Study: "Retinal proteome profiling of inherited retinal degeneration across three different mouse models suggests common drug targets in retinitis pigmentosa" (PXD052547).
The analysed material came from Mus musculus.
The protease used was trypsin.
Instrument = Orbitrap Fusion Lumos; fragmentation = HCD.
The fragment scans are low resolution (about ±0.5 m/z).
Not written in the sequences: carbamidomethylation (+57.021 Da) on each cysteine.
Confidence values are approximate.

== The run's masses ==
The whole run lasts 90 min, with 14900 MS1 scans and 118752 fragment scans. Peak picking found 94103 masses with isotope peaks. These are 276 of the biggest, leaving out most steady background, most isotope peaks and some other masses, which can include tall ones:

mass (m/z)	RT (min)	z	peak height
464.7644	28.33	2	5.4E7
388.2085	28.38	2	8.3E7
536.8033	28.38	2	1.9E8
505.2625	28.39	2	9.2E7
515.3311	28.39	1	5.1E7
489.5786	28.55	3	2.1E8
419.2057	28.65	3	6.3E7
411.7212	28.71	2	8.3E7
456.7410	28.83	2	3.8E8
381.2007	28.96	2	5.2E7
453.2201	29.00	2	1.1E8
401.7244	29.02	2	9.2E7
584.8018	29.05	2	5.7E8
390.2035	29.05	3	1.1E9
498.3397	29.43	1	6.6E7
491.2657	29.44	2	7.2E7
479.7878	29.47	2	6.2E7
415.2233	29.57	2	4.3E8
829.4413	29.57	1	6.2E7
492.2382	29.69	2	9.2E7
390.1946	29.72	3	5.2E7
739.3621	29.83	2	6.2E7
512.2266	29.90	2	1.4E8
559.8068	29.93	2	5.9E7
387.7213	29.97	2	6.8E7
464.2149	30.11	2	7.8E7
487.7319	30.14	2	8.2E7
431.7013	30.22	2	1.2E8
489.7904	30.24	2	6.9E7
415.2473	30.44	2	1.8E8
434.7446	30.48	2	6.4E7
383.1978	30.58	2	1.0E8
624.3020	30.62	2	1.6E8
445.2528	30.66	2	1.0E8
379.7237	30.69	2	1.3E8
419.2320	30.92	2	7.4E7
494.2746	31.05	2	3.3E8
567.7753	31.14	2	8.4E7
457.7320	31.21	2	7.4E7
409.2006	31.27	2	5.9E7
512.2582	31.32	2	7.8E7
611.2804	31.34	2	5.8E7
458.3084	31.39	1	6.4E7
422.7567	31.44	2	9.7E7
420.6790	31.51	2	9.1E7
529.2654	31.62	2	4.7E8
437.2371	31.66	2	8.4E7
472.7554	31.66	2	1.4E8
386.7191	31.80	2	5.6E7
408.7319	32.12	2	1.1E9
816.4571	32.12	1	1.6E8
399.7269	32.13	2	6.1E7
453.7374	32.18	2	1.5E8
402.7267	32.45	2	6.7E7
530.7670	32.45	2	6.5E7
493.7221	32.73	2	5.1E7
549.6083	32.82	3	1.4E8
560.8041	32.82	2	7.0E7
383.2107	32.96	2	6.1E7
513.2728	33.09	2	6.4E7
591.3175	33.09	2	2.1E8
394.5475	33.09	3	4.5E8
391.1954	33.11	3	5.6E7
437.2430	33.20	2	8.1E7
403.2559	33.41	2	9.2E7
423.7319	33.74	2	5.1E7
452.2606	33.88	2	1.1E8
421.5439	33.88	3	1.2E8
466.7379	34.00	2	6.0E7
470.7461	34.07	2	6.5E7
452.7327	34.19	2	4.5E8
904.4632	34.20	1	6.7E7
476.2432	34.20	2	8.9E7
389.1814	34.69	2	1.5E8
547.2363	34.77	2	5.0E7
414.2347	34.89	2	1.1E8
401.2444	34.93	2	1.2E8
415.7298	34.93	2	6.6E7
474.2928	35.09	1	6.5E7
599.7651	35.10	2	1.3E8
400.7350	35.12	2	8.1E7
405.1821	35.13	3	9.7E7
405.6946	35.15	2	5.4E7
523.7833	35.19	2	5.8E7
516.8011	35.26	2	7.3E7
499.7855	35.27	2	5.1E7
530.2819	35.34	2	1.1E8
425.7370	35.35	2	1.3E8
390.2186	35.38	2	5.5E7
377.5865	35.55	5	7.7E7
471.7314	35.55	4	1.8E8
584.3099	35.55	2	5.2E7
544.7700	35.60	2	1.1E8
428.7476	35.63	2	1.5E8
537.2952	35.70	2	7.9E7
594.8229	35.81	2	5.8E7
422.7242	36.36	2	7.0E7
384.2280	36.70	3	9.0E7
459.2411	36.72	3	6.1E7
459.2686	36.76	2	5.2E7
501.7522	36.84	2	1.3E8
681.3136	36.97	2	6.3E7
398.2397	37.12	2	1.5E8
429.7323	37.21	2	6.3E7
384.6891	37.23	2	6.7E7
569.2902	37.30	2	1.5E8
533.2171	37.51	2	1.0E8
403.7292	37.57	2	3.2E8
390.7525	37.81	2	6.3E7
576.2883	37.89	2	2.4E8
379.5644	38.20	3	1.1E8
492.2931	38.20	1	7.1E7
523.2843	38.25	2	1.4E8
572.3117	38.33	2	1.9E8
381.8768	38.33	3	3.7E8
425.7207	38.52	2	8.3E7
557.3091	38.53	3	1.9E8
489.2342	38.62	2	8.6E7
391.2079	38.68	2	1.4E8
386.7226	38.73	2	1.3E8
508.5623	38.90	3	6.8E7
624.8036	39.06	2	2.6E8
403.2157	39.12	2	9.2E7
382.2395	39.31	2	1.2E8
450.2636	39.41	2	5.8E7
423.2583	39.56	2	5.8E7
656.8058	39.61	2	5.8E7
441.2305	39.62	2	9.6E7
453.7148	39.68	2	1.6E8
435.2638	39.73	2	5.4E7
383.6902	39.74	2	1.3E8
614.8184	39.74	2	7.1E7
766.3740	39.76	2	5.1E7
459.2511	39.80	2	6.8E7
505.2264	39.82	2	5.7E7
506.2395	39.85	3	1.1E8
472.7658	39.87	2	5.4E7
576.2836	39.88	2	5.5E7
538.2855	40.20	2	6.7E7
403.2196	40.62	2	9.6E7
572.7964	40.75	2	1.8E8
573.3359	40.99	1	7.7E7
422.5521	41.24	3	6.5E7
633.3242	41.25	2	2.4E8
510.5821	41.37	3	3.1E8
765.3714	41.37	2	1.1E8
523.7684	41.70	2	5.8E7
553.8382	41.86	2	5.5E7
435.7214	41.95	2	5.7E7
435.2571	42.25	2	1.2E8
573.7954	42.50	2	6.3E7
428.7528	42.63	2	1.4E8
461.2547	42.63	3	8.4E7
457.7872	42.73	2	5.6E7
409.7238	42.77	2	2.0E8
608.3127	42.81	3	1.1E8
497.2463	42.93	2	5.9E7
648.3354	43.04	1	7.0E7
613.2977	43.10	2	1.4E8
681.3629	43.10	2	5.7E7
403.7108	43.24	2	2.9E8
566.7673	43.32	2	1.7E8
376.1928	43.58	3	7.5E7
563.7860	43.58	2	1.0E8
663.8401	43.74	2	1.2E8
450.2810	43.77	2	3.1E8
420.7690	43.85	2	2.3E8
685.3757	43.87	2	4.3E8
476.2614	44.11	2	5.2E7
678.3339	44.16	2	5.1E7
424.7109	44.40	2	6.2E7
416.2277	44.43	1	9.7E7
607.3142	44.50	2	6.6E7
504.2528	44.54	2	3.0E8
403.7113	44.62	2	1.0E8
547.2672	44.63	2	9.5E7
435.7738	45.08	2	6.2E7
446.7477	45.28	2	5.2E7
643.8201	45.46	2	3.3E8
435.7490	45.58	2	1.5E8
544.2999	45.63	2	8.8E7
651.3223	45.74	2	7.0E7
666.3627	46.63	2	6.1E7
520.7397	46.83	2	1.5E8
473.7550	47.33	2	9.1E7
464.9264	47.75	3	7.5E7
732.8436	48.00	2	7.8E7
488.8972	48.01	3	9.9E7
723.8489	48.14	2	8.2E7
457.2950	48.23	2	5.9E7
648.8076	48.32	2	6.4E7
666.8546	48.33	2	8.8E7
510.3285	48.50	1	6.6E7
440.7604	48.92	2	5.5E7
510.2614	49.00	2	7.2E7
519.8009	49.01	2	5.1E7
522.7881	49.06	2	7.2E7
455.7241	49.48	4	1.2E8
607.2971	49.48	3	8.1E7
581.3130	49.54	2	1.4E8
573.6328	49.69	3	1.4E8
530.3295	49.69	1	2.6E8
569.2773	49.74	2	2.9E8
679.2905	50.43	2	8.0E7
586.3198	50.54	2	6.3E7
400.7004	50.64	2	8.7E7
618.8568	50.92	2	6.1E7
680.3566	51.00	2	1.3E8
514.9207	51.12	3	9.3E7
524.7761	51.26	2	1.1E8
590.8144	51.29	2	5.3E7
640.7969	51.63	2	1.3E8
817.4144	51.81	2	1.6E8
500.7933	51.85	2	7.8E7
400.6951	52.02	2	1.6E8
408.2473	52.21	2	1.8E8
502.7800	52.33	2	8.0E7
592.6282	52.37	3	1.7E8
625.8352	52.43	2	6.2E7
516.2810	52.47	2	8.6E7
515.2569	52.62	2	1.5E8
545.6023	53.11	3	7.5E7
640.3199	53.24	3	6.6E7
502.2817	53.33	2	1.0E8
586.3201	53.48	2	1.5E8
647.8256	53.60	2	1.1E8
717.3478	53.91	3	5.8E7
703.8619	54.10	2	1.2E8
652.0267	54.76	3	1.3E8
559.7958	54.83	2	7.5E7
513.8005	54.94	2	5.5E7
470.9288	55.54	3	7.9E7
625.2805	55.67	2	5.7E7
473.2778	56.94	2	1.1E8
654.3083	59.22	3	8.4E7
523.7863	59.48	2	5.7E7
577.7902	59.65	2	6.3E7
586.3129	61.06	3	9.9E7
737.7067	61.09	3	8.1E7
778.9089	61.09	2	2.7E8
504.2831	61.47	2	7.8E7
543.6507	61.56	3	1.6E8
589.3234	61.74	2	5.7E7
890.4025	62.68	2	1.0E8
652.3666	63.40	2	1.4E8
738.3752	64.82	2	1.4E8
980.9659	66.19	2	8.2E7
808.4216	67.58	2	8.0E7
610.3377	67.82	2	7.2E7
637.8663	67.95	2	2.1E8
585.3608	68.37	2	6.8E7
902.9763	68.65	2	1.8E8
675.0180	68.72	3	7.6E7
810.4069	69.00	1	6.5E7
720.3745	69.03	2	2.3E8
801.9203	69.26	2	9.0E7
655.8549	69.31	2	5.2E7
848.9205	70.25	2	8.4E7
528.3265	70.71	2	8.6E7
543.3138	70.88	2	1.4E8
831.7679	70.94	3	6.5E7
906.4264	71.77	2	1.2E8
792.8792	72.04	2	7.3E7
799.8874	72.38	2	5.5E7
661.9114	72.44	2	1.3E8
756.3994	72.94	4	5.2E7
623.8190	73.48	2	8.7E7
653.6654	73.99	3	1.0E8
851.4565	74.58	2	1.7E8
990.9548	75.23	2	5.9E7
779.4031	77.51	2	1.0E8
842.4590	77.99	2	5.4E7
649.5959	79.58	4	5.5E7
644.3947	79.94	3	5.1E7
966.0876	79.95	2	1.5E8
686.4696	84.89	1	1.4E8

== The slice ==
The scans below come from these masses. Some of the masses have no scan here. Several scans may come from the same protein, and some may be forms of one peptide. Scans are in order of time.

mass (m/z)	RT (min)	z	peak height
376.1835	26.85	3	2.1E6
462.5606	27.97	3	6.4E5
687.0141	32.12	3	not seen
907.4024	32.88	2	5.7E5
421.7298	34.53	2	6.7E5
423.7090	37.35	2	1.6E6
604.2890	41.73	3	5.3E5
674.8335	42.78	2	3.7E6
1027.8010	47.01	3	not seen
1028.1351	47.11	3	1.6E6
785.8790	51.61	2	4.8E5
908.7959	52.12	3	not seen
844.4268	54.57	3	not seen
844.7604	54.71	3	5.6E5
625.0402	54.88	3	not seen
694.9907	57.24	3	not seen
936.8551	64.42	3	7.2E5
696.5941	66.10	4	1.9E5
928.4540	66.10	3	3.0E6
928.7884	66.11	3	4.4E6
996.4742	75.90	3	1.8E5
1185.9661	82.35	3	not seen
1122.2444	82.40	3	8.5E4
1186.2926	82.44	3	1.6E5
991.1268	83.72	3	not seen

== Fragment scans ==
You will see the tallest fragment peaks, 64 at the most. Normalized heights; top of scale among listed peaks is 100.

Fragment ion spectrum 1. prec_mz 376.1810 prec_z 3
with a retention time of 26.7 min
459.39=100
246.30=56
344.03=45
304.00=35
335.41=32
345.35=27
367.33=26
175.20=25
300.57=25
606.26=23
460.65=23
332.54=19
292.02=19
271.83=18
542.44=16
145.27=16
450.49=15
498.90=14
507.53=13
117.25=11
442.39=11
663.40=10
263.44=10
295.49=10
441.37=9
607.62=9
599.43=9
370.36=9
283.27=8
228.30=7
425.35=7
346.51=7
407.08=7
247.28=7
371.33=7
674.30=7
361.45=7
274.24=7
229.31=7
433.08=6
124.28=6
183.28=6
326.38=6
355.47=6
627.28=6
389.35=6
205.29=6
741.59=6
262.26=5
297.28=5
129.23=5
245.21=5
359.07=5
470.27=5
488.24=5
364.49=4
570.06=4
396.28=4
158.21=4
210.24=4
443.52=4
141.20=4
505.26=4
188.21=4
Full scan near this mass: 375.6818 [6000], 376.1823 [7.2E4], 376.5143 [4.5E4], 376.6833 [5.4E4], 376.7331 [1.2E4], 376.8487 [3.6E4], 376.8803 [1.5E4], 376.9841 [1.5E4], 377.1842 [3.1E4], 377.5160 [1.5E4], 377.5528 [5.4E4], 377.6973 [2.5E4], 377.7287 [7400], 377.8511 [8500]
Plausible peptides: {"LNSANGHEER": 0.99}
Interpreted peaks:
ion	m/z
y1+	175.20
b2+	228.30
y7+++	271.83
y8+++	300.57
y2+	304.00
parent-H2O+++	370.36
y3+	433.08
y8-H2O++	441.37
y8++	450.49
y9++	507.53
y5+	627.28

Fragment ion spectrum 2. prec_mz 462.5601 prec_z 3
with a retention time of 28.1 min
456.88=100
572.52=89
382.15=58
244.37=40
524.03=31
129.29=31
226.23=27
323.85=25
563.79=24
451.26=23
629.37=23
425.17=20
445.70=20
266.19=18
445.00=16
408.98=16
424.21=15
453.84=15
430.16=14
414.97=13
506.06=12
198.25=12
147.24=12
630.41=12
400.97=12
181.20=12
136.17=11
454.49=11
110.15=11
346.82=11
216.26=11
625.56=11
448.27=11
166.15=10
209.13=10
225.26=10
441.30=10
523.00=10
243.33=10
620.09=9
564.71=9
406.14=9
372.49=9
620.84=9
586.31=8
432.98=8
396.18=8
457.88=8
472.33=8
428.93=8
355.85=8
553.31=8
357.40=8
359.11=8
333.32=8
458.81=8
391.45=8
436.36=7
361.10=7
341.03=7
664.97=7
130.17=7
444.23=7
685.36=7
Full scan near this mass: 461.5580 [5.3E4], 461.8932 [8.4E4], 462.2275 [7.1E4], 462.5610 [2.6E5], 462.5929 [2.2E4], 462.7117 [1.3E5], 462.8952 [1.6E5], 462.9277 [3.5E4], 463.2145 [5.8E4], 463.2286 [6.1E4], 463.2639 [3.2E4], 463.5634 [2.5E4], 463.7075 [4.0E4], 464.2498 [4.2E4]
Plausible peptides: {"QNPSNTNEEKPK": 0.99}
Interpreted peaks:
ion	m/z
y1-H2O+	129.29
y1+	147.24
b2-H2O+	225.26
y2-H2O+ or b2-NH3+	226.23
b2+	243.33
y2+	244.37
y3+	372.49
y10+++	382.15
parent-H2O+++	456.88
y9++	524.03
y10++	572.52
y11++	629.37

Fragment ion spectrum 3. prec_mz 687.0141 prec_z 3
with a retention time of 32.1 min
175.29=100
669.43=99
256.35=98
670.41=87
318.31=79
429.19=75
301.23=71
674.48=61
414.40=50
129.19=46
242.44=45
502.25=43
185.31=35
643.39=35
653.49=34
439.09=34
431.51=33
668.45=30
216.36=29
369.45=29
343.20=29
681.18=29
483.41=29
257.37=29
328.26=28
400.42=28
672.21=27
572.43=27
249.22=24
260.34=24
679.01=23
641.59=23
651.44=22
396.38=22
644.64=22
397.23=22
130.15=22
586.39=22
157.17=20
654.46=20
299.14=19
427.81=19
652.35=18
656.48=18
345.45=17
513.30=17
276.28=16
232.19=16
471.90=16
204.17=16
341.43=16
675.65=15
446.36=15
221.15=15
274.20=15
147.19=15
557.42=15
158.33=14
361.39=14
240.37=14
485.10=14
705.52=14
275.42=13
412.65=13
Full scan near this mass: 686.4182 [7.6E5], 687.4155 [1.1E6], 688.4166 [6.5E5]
Plausible peptides: not identified

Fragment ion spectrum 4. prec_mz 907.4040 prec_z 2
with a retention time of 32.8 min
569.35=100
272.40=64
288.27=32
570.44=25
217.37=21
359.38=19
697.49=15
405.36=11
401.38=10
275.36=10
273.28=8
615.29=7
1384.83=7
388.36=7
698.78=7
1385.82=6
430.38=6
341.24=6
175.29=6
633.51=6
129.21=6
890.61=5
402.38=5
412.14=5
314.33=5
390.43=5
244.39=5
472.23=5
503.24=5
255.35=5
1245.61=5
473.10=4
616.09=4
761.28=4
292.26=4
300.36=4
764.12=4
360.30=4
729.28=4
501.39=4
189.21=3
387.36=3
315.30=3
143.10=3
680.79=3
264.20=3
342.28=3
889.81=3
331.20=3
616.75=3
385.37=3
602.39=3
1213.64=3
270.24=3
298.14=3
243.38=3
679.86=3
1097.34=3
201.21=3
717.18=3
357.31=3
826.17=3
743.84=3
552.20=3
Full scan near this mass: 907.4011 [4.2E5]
Plausible peptides: {"SEAAAGDDGSQQQPAEPR": 0.99}
Interpreted peaks:
ion	m/z
y1+	175.29
a2+	189.21
b2+	217.37
y2-NH3+	255.35
b3-H2O+	270.24
y2+	272.40
b3+	288.27
b4-H2O+	341.24
b4+	359.38
b4+ 13C	360.30
y3+	401.38
b5+	430.38
y5+	569.35
y5+ 13C	570.44
b7+	602.39
y6+	697.49
y15++	764.12
b13+	1245.61
y13+	1384.83

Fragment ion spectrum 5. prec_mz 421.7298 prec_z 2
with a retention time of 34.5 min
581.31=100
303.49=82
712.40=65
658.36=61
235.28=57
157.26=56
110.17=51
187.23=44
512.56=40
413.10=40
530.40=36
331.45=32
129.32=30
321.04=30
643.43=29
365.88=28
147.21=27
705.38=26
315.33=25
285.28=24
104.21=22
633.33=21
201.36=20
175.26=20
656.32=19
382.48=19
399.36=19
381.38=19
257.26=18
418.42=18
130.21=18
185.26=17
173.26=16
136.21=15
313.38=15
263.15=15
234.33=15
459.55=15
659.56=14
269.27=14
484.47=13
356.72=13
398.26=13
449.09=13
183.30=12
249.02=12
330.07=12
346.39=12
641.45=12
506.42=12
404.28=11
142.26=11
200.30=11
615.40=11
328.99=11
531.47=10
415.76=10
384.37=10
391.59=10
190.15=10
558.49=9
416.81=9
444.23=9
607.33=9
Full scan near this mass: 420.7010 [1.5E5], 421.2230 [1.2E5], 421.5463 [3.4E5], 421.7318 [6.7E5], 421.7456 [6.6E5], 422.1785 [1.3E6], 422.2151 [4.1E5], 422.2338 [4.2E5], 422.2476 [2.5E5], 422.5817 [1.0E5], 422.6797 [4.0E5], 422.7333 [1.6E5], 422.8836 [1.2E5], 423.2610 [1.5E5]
Plausible peptides: {"HFNLPSK": 0.85}
Interpreted peaks:
ion	m/z
y1-H2O+	129.32
y1+	147.21
y2+	234.33
a2+	257.26
b2+	285.28
y3+	331.45
b3-H2O+	381.38
b3+	399.36
parent-H2O++	413.10
y4+	444.23
b4+	512.56
y5+	558.49
y6+	705.38

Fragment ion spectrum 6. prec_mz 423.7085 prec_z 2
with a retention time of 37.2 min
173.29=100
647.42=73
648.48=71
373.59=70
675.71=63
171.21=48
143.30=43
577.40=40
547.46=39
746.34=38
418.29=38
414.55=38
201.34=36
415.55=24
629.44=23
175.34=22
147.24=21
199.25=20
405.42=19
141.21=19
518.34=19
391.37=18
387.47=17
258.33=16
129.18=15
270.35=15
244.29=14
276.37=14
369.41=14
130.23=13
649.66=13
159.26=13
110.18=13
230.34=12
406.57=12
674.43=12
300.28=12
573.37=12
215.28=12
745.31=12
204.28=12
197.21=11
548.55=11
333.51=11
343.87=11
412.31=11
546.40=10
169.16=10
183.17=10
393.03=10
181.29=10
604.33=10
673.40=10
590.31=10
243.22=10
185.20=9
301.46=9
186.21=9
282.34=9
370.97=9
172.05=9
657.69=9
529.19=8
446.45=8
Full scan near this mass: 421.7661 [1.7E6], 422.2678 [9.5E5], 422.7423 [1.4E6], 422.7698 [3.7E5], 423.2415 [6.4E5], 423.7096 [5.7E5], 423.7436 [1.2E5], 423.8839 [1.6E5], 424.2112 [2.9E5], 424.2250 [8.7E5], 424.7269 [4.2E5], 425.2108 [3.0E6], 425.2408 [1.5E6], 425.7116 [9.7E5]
Plausible peptides: {"TPAWTDR": 0.60}
Interpreted peaks:
ion	m/z
immonium W	159.26
a2+	171.21
y1+	175.34
b2-H2O+	181.29
b2+	199.25
b3+	270.35
y6++	373.59
y3+	391.37
parent-H2O++	414.55
y4+	577.40
y5+	648.48
y5+ 13C	649.66

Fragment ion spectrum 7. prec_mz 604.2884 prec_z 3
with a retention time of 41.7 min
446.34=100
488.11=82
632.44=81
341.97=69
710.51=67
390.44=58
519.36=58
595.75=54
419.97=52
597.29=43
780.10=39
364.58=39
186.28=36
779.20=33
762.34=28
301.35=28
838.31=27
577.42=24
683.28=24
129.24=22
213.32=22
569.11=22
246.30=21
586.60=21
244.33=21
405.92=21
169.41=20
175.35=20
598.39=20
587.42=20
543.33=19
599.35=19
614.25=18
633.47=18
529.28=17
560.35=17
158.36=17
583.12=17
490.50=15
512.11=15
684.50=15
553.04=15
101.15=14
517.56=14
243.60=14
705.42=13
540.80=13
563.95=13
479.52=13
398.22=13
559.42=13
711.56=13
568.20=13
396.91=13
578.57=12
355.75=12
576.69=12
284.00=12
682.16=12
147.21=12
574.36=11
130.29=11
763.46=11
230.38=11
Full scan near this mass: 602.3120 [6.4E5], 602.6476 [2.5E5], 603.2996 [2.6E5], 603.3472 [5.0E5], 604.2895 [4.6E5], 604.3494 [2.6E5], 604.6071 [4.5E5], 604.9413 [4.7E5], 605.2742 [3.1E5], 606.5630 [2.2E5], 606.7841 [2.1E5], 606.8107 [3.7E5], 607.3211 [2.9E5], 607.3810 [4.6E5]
Plausible peptides: {"EKFSQCGHVMFAEIK": 0.35}
Interpreted peaks:
ion	m/z
y1+	147.21
y8++ or b8++	488.11
b6-H2O+	762.34
b6-H2O+ 13C	763.46
b6+	780.10

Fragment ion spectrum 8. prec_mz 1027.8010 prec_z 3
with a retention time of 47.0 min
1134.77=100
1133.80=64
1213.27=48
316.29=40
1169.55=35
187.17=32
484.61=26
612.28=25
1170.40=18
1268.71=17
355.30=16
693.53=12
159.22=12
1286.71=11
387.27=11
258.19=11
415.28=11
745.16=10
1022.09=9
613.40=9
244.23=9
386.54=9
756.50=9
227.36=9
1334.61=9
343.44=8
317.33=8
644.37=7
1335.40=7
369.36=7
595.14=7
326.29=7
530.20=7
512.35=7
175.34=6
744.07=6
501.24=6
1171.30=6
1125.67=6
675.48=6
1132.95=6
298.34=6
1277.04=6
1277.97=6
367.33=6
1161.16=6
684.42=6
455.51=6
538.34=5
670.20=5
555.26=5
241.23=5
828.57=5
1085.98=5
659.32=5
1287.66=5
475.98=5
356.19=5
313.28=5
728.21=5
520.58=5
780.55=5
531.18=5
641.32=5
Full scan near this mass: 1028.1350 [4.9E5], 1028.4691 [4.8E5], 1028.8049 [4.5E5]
Plausible peptides: {"GEEVDQSAPEQEQPATVSHEEEQASTIR": 0.90}
Interpreted peaks:
ion	m/z
a2+	159.22
y1+	175.34
b2+	187.17
b3+	316.29
a4+	387.27
b4+	415.28
b5-H2O+	512.35
b5+	530.20
b6-NH3+	641.32
y6+	675.48
y12++	693.53
y13++	744.07
b7+	745.16
y20+++	756.50
parent-H2O+++	1022.09
y20++	1133.80
y11+	1286.71
y11+ 13C	1287.66
y24++	1334.61

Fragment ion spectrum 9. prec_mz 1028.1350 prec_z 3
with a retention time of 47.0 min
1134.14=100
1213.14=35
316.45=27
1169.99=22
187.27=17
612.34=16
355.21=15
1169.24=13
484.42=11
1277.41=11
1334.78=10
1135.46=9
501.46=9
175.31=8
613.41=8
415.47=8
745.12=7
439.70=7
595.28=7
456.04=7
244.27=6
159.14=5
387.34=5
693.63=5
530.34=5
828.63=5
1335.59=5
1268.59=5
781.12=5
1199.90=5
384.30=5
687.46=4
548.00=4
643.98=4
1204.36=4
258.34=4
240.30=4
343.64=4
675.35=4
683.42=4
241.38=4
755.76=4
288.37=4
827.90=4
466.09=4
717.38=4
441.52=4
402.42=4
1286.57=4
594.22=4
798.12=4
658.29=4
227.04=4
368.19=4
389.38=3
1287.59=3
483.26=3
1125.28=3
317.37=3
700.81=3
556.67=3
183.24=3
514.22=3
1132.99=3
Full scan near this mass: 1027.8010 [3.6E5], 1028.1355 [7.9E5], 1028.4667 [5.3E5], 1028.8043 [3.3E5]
Plausible peptides: {"GEEVDQSAPEQ(deam)EQPATVSHEEEQASTIR": 0.45, "GEEVDQSAPEQEQ(deam)PATVSHEEEQASTIR": 0.45}
The site of the modification is ambiguous.
Interpreted peaks for the leading candidate:
ion	m/z
y1+	175.31
b2+	187.27
b3+	316.45
y3+	389.38
b4+	415.47
b5+	530.34
y11++	643.98
b6+	658.29
y12++	693.63
y20++	1134.14
y21++	1169.99
y10+	1199.90
y22++	1213.14
y23++	1277.41
y24++	1334.78

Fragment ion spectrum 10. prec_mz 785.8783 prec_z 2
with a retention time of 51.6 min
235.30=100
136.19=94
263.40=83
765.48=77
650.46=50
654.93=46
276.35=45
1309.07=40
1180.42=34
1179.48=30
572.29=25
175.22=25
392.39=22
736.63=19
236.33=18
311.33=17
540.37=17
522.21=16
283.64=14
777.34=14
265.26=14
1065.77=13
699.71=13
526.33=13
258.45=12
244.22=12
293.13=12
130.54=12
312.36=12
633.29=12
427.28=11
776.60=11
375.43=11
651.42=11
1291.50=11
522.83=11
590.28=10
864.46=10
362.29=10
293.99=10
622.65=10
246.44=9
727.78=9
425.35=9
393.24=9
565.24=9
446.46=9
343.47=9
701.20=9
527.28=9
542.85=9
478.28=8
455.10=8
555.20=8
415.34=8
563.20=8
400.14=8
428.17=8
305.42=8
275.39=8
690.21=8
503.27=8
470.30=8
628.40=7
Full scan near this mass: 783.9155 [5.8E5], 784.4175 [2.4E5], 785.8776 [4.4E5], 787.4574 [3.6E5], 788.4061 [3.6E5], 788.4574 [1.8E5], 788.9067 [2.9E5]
Plausible peptides: {"VYEGGSNVDQFVTR": 0.99}
Interpreted peaks:
ion	m/z
immonium Y	136.19
y1+	175.22
a2+	235.30
b2+	263.40
y2+	276.35
y3+	375.43
b3+	392.39
a5+	478.28
y4+	522.21
y5+	650.46
y5+ 13C	651.42
y12++	654.93
b7-NH3+	690.21
y13++	736.63
y6+	765.48
parent-H2O++	777.34
y7+	864.46
y9+	1065.77
y11+ or b11-NH3+	1179.48
y12+	1309.07

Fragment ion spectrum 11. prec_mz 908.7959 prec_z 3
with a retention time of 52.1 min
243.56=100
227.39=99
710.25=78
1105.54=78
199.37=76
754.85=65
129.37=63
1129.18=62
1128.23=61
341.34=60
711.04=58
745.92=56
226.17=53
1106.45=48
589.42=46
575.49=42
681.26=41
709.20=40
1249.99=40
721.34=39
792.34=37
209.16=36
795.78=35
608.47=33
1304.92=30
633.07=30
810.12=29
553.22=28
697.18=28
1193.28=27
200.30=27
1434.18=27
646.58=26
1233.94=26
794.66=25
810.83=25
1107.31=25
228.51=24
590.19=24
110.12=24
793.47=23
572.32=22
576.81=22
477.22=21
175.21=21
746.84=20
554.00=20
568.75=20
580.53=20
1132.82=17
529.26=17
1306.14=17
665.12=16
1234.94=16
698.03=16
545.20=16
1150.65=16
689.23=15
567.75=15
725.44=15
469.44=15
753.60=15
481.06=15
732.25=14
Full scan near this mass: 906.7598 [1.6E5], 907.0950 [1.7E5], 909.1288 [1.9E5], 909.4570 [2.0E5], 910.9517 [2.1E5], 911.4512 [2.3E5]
Plausible peptides: {"HVKVDTLSQPEALSQISVPAAWCTS": 0.40}
Interpreted peaks:
ion	m/z
immonium H	110.12
a2+	209.16
y4+	553.22
b13++	710.25
b14++	753.60
y7+	792.34
b10+	1105.54
b10+ 13C	1106.45

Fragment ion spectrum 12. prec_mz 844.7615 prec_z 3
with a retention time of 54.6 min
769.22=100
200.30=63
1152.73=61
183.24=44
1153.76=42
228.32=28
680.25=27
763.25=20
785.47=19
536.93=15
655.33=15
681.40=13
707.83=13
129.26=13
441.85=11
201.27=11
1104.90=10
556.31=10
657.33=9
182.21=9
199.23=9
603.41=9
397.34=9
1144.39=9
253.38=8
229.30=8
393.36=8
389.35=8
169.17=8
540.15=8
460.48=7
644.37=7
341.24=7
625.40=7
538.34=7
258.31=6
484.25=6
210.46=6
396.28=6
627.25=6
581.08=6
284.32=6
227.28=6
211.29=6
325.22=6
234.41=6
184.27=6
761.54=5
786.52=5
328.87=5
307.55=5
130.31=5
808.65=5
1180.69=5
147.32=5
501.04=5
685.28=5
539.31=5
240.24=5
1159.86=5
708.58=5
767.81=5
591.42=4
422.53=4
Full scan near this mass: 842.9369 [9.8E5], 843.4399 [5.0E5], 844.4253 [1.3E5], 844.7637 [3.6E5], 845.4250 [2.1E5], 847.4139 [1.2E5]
Plausible peptides: {"QVPEGGSQVQEVLEDQKPVSYSK isolated at M+1": 0.90}
Interpreted peaks:
ion	m/z
y1-H2O+	129.26
y1+	147.32
y3++	199.23
a2+	200.30
b2+	228.32
b3+	325.22
y3+	397.34
b9++	441.85
y4+	484.25
b7+	655.33
y6+	680.25
y6+ 13C	681.40
y13++	761.54
y7+	808.65
y21++	1152.73
y10+	1180.69

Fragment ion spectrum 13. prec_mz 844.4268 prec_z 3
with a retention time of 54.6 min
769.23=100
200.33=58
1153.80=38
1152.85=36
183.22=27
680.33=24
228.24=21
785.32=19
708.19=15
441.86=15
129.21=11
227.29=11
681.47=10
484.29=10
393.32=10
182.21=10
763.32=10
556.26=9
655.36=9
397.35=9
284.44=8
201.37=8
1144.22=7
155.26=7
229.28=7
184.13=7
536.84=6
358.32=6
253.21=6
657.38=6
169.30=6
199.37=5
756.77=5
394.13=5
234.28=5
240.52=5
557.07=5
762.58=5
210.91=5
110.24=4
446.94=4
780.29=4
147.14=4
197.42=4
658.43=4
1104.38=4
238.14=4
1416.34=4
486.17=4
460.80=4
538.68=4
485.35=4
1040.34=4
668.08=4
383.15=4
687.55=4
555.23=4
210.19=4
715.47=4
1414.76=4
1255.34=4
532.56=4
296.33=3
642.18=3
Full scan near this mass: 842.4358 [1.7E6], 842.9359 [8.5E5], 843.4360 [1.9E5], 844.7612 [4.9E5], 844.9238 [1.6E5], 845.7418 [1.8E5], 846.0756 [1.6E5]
Plausible peptides: {"QVPEGGSQVQEVLEDQKPVSYSK": 0.90}
Interpreted peaks:
ion	m/z
y1-H2O+	129.21
y1+	147.14
y3++	199.37
a2+	200.33
b2-H2O+	210.19
b2+	228.24
y2+	234.28
y3+	397.35
b9++	441.86
y4+	484.29
y4+ 13C	485.35
b7+	655.36
y6+	680.33
y6+ 13C	681.47
y20++	1104.38
y21++	1152.85

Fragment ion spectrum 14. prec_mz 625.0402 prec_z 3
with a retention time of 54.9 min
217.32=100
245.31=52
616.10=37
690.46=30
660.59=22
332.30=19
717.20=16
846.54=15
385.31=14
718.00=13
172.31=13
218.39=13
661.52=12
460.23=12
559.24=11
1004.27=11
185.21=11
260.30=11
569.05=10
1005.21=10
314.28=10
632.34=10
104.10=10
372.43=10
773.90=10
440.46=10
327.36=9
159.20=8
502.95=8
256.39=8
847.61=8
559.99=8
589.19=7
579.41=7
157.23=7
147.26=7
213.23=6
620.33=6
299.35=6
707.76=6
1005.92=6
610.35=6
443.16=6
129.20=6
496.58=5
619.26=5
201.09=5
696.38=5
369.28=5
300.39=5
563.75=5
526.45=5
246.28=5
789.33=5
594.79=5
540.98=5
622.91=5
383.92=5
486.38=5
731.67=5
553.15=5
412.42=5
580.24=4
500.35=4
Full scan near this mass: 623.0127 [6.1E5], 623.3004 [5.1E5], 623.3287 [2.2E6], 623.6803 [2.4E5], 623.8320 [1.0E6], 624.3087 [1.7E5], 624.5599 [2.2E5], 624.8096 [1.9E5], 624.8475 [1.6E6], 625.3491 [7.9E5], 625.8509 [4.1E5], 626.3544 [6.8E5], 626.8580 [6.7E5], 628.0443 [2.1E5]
Plausible peptides: {"LAAAILGGVDQIHIKPGAK isolated at M+1": 0.75, "LAAAILGGVDQ(deam)IHIKPGAK": 0.10}
The extra dalton could be deamidation or an isotope peak.
Interpreted peaks for the leading candidate:
ion	m/z
y1+	147.26
a2+	157.23
b2+	185.21
b3+	256.39
b4+	327.36
y4+	372.43
b9++	383.92
b5+	440.46
y5+	500.35
y12++	632.34
y13++	660.59
y14++	717.20
y15++	773.90

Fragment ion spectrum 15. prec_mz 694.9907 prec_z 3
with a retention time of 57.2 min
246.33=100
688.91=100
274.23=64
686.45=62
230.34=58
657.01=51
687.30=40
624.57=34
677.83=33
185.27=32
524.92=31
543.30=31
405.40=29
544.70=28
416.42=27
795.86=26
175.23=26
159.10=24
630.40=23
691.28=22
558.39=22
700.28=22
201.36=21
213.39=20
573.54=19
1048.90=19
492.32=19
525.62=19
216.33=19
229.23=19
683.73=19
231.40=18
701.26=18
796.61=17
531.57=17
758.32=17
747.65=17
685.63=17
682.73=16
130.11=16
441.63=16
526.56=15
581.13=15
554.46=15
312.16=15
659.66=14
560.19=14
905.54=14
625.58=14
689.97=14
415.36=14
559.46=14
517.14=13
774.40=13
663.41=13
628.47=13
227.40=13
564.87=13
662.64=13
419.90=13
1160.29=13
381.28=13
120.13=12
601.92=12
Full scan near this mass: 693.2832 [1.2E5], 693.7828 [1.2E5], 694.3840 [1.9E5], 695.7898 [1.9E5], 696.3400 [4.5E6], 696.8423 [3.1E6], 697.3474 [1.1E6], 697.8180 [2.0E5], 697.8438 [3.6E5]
Plausible peptides: {"CLMSPENSDPLFHLEHR isolated at M+1": 0.98}
Interpreted peaks:
ion	m/z
immonium F	120.13
y1+	175.23
a2+	246.33
b2+	274.23
y2+	312.16
b3+	405.40
y6++	419.90
b4+	492.32
y8++	524.92
y4+	554.46
y14+++	560.19
parent-H2O+++	688.91
y5+	691.28
b6-H2O+	700.28
y12++	747.65
y13++	795.86

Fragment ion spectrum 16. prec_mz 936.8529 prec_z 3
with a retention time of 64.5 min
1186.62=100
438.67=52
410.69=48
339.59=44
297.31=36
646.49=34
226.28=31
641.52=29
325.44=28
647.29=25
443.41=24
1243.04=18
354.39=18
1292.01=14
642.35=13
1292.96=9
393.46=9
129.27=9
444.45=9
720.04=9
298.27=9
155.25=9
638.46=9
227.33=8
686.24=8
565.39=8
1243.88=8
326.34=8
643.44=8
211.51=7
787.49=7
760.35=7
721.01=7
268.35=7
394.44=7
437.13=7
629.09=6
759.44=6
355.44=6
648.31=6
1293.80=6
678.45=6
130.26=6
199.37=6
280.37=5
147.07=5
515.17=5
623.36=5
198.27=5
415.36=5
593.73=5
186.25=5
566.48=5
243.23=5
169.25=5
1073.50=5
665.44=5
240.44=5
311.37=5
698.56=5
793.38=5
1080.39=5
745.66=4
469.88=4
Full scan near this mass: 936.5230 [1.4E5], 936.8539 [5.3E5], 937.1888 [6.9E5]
Plausible peptides: {"GPAVLPEPLKPQ(deam)AAFPQQPSLPTPAQK": 0.50, "GPAVLPEPLKPQAAFPQQPSLPTPAQK isolated at M+1": 0.10}
The extra dalton could be deamidation or an isotope peak.
Interpreted peaks for the leading candidate:
ion	m/z
y1-H2O+	129.27
b2+	155.25
a3+	198.27
b3+	226.28
a4+	297.31
b4+	325.44
y4+	443.41
y4+ 13C	444.45
y9++	469.88
y6+	641.52
y6+ 13C	642.35
b14++	686.24
y13++	720.04
y20++	1073.50
y22++	1186.62
y23++	1243.04

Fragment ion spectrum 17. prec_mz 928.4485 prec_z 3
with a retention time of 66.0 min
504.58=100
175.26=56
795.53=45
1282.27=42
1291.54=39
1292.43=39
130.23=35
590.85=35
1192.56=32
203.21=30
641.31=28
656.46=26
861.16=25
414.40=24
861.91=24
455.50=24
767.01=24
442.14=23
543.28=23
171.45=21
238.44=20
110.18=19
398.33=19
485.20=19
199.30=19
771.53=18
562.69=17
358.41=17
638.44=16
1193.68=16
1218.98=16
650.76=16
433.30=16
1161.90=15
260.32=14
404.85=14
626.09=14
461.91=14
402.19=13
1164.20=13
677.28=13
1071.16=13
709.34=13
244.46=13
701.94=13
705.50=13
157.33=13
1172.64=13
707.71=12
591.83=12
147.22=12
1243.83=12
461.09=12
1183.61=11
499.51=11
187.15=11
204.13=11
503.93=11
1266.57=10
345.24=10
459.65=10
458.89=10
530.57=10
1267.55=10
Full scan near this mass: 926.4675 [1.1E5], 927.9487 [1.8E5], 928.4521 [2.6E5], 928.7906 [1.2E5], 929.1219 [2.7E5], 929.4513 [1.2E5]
Plausible peptides: {"TTPTGWTLDQCIQTGVDNPGHPFIK": 0.90}
Interpreted peaks:
ion	m/z
immonium H	110.18
y1+	147.22
a2+	175.26
b2+	203.21
y2+	260.32
y7++	398.33
y8++	455.50
y4+	504.58
y11++	590.85
y5+ or y12++	641.31
y13++	705.50
y7+	795.53
y21++	1192.56
y23-H2O++	1282.27
y23++	1291.54

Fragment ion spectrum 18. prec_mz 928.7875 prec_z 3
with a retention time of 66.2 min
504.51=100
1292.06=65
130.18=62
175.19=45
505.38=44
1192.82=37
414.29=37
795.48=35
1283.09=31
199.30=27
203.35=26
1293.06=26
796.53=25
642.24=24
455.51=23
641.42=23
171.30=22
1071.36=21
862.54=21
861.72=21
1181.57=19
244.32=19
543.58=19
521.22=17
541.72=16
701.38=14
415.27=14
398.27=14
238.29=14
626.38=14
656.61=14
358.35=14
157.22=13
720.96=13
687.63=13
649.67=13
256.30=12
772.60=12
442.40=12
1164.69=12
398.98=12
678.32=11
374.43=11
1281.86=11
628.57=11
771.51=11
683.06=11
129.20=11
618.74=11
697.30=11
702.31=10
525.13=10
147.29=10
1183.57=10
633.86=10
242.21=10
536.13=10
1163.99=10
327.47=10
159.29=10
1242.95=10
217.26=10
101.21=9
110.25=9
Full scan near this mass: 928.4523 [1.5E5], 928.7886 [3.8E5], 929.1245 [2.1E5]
Compared with scan 17, this peptide measures about 1.02 Da heavier. The peaks in common include that scan's b2+, y1+, y4+, y7+ and y21++.
Plausible peptides: {"TTPTGWTLDQCIQTGVDN(deam)PGHPFIK": 0.90}
Interpreted peaks:
ion	m/z
immonium H	110.25
y1-H2O+	129.20
y1-NH3+	130.18
y1+	147.29
immonium W	159.29
a2+	175.19
b2+	203.35
y2-H2O+	242.21
y4+	504.51
y4+ 13C	505.38
b6-H2O+	626.38
y5+	641.42
y12++	642.24
y7+	795.48
y23+++	861.72
y19++	1071.36
y11+	1181.57
y21++	1192.82
y23++	1292.06

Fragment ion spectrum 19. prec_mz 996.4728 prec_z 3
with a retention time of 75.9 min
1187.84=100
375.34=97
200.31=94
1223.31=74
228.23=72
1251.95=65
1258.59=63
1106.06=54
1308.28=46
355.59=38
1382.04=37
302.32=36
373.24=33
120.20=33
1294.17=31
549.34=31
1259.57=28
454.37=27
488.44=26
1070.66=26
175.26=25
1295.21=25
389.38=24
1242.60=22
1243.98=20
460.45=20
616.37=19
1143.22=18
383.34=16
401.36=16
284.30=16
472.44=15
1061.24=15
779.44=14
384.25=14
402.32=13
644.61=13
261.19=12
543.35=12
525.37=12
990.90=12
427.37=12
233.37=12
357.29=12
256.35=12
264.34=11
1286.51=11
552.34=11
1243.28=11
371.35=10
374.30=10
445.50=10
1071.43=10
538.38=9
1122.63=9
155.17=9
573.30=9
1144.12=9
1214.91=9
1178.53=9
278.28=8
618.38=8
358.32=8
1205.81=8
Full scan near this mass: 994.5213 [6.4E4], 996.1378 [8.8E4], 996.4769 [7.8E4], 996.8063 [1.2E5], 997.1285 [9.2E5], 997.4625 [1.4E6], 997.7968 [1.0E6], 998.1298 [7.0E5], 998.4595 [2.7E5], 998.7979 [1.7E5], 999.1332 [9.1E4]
Plausible peptides: {"EGDVAACYAN(deam)PSLAHEELGWTAALGLDR": 0.70}
Interpreted peaks:
ion	m/z
y1+	175.26
b3+	302.32
b4+	401.36
y4+	460.45
b6-H2O+	525.37
b6+	543.35
y5+	573.30
y6+	644.61
b15++	779.44
y21++	1143.22
y22++	1223.31
y23++	1258.59
y24++	1294.17

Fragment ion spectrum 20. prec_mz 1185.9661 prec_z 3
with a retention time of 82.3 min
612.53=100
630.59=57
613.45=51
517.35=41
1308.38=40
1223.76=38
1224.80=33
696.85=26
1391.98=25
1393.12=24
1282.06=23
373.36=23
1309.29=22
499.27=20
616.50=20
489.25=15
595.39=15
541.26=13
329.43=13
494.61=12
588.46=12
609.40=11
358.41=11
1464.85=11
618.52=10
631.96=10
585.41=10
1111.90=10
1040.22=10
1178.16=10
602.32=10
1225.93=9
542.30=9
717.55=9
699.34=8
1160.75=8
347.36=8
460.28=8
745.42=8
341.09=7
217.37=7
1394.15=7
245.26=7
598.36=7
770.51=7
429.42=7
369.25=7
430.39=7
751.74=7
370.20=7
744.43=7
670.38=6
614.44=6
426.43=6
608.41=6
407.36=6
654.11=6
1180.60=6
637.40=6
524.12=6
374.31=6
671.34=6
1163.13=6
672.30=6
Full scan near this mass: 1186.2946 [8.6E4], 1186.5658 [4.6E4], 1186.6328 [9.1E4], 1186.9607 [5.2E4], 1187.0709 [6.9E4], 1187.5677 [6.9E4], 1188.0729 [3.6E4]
Plausible peptides: {"ASNPFLPSGAPPTGPSVTNPFQPAPPATLTLNQLR": 0.60}
Interpreted peaks:
ion	m/z
a3+	245.26
y7++	429.42
b5-H2O+	499.27
b5+	517.35
y11++ or b6-H2O+	612.53
b6+	630.59
y6+	744.43
y11+	1223.76
y11+ 13C	1224.80
y13+	1391.98
y13+ 13C	1393.12

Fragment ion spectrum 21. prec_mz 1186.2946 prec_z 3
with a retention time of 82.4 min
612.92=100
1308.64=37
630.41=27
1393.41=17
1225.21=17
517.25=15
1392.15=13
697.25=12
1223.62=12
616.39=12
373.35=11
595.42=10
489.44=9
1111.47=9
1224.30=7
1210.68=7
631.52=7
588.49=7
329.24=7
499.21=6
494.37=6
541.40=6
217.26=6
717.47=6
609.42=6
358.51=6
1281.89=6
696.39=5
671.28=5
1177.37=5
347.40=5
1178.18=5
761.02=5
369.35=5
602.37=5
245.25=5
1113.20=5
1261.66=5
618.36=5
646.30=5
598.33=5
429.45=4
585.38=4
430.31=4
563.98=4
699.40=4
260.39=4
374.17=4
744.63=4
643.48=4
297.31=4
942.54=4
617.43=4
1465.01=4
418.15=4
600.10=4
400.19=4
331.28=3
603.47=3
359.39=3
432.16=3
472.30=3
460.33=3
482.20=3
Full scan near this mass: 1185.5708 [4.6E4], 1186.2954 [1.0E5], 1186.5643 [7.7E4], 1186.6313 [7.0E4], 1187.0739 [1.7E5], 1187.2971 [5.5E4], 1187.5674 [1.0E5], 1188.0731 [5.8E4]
Plausible peptides: unknown

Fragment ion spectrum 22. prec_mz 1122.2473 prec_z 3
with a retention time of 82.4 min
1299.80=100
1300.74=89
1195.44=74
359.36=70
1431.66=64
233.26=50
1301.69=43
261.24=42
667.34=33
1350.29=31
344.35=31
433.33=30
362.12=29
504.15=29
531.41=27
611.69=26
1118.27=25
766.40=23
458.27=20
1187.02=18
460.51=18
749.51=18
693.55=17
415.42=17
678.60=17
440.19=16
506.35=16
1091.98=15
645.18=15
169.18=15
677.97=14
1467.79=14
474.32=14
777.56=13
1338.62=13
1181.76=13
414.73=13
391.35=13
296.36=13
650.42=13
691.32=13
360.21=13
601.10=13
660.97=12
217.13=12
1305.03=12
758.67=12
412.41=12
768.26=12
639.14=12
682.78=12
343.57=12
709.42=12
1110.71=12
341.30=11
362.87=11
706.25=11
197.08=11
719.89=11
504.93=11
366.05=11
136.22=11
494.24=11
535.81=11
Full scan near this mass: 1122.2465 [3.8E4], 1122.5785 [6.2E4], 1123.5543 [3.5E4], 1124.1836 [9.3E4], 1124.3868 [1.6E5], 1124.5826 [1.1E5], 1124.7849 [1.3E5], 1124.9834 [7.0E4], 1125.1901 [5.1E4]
Plausible peptides: {"M(ox)ITAAYVPLPTYHNLFPDSMTATQLLVPSR isolated at M+1": 0.60, "M(ox)ITAAYVPLPTYHNLFPDSMTATQ(deam)LLVPSR": 0.20, "M(ox)ITAAYVPLPTYHN(deam)LFPDSMTATQLLVPSR": 0.05}
Interpreted peaks for the leading candidate:
ion	m/z
immonium Y	136.22
a2+	233.26
b2+	261.24
y3-H2O+	341.30
y3+	359.36
y3+ 13C	360.21
b3+	362.12
b4+	433.33
y4-H2O+	440.19
y4+	458.27
b5+	504.15
b6+	667.34
y14++ or y20-H2O+++	758.67
b7+	766.40
b21-H2O++	1181.76
y23++	1299.80

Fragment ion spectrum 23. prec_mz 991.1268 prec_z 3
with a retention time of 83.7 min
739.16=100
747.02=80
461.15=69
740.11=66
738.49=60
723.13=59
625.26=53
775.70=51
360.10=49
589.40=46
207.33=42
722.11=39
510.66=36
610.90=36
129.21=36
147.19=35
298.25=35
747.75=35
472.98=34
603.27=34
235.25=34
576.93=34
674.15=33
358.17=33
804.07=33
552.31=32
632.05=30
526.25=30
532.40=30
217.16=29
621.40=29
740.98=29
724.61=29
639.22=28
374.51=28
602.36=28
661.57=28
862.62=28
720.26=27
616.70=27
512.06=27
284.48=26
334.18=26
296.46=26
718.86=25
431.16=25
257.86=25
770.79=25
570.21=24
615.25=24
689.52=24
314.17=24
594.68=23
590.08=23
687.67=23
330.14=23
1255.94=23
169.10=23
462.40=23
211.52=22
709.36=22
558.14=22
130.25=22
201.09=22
Plausible peptides: {"SFVQNYPVVSIEDPFDQDDWGAWQK isolated at M+1": 0.80, "SFVQN(deam)YPVVSIEDPFDQDDWGAWQK": 0.05}
The extra dalton could be deamidation or an isotope peak.
Interpreted peaks for the leading candidate:
ion	m/z
y1-H2O+	129.21
y1+	147.19
a2+	207.33
b2-H2O+	217.16
b2+	235.25
b3+	334.18
y3+	461.15
b4+	462.40
y4+	532.40
y5+	589.40
y12++	747.02
y6+	775.70
b22++	1255.94

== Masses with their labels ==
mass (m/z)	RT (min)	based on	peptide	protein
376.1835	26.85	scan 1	LNSANGHEER	Rbm39
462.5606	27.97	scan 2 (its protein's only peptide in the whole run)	QNPSNTNEEKPK	Wbp4 (rests on one peptide)
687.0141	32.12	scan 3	unlabelled	-
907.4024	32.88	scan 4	SEAAAGDDGSQQQPAEPR	Myef2
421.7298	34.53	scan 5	HFNLPSK	Tbc1d24
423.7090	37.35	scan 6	TPAWTDR (uncertain)	Synj1 (or a close relative), if the peptide is right
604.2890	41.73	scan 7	EKFSQCGHVMFAEIK (only a guess)	Myef2, if the peptide is right
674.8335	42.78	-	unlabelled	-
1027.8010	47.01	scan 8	GEEVDQSAPEQEQPATVSHEEEQASTIR	Epb41l3
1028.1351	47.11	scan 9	GEEVDQSAPEQ(deam)EQPATVSHEEEQASTIR (site uncertain)	Epb41l3
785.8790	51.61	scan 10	VYEGGSNVDQFVTR	Necab2
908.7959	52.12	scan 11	HVKVDTLSQPEALSQISVPAAWCTS (only a guess)	Necab2, if the peptide is right
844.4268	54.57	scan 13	QVPEGGSQVQEVLEDQKPVSYSK	Ndufv3
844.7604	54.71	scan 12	QVPEGGSQVQEVLEDQKPVSYSK isolated at M+1	Ndufv3
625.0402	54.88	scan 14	LAAAILGGVDQIHIKPGAK isolated at M+1 (uncertain)	Fbl
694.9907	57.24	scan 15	CLMSPENSDPLFHLEHR isolated at M+1	Gucy1b1
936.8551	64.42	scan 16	GPAVLPEPLKPQ(deam)AAFPQQPSLPTPAQK (uncertain)	Synj1, if the peptide is right
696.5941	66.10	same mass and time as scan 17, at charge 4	TTPTGWTLDQCIQTGVDNPGHPFIK	Ckmt1
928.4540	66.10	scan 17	TTPTGWTLDQCIQTGVDNPGHPFIK	Ckmt1
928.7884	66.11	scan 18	TTPTGWTLDQCIQTGVDN(deam)PGHPFIK	Ckmt1
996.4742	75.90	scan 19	EGDVAACYAN(deam)PSLAHEELGWTAALGLDR (uncertain)	Gale, if the peptide is right
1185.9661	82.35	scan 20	ASNPFLPSGAPPTGPSVTNPFQPAPPATLTLNQLR (uncertain)	Epn1, if the peptide is right
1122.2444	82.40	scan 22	M(ox)ITAAYVPLPTYHNLFPDSMTATQLLVPSR isolated at M+1 (modification uncertain)	Rbm39
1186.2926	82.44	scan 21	unlabelled	-
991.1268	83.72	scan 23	SFVQNYPVVSIEDPFDQDDWGAWQK isolated at M+1 (uncertain)	Eno1

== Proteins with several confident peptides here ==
- Scans 1 and 22: 2 peptides of RNA-binding protein 39 (Rbm39, Q8VH51). These scans cover residues 22-31 and 500-529 of its 530 residues.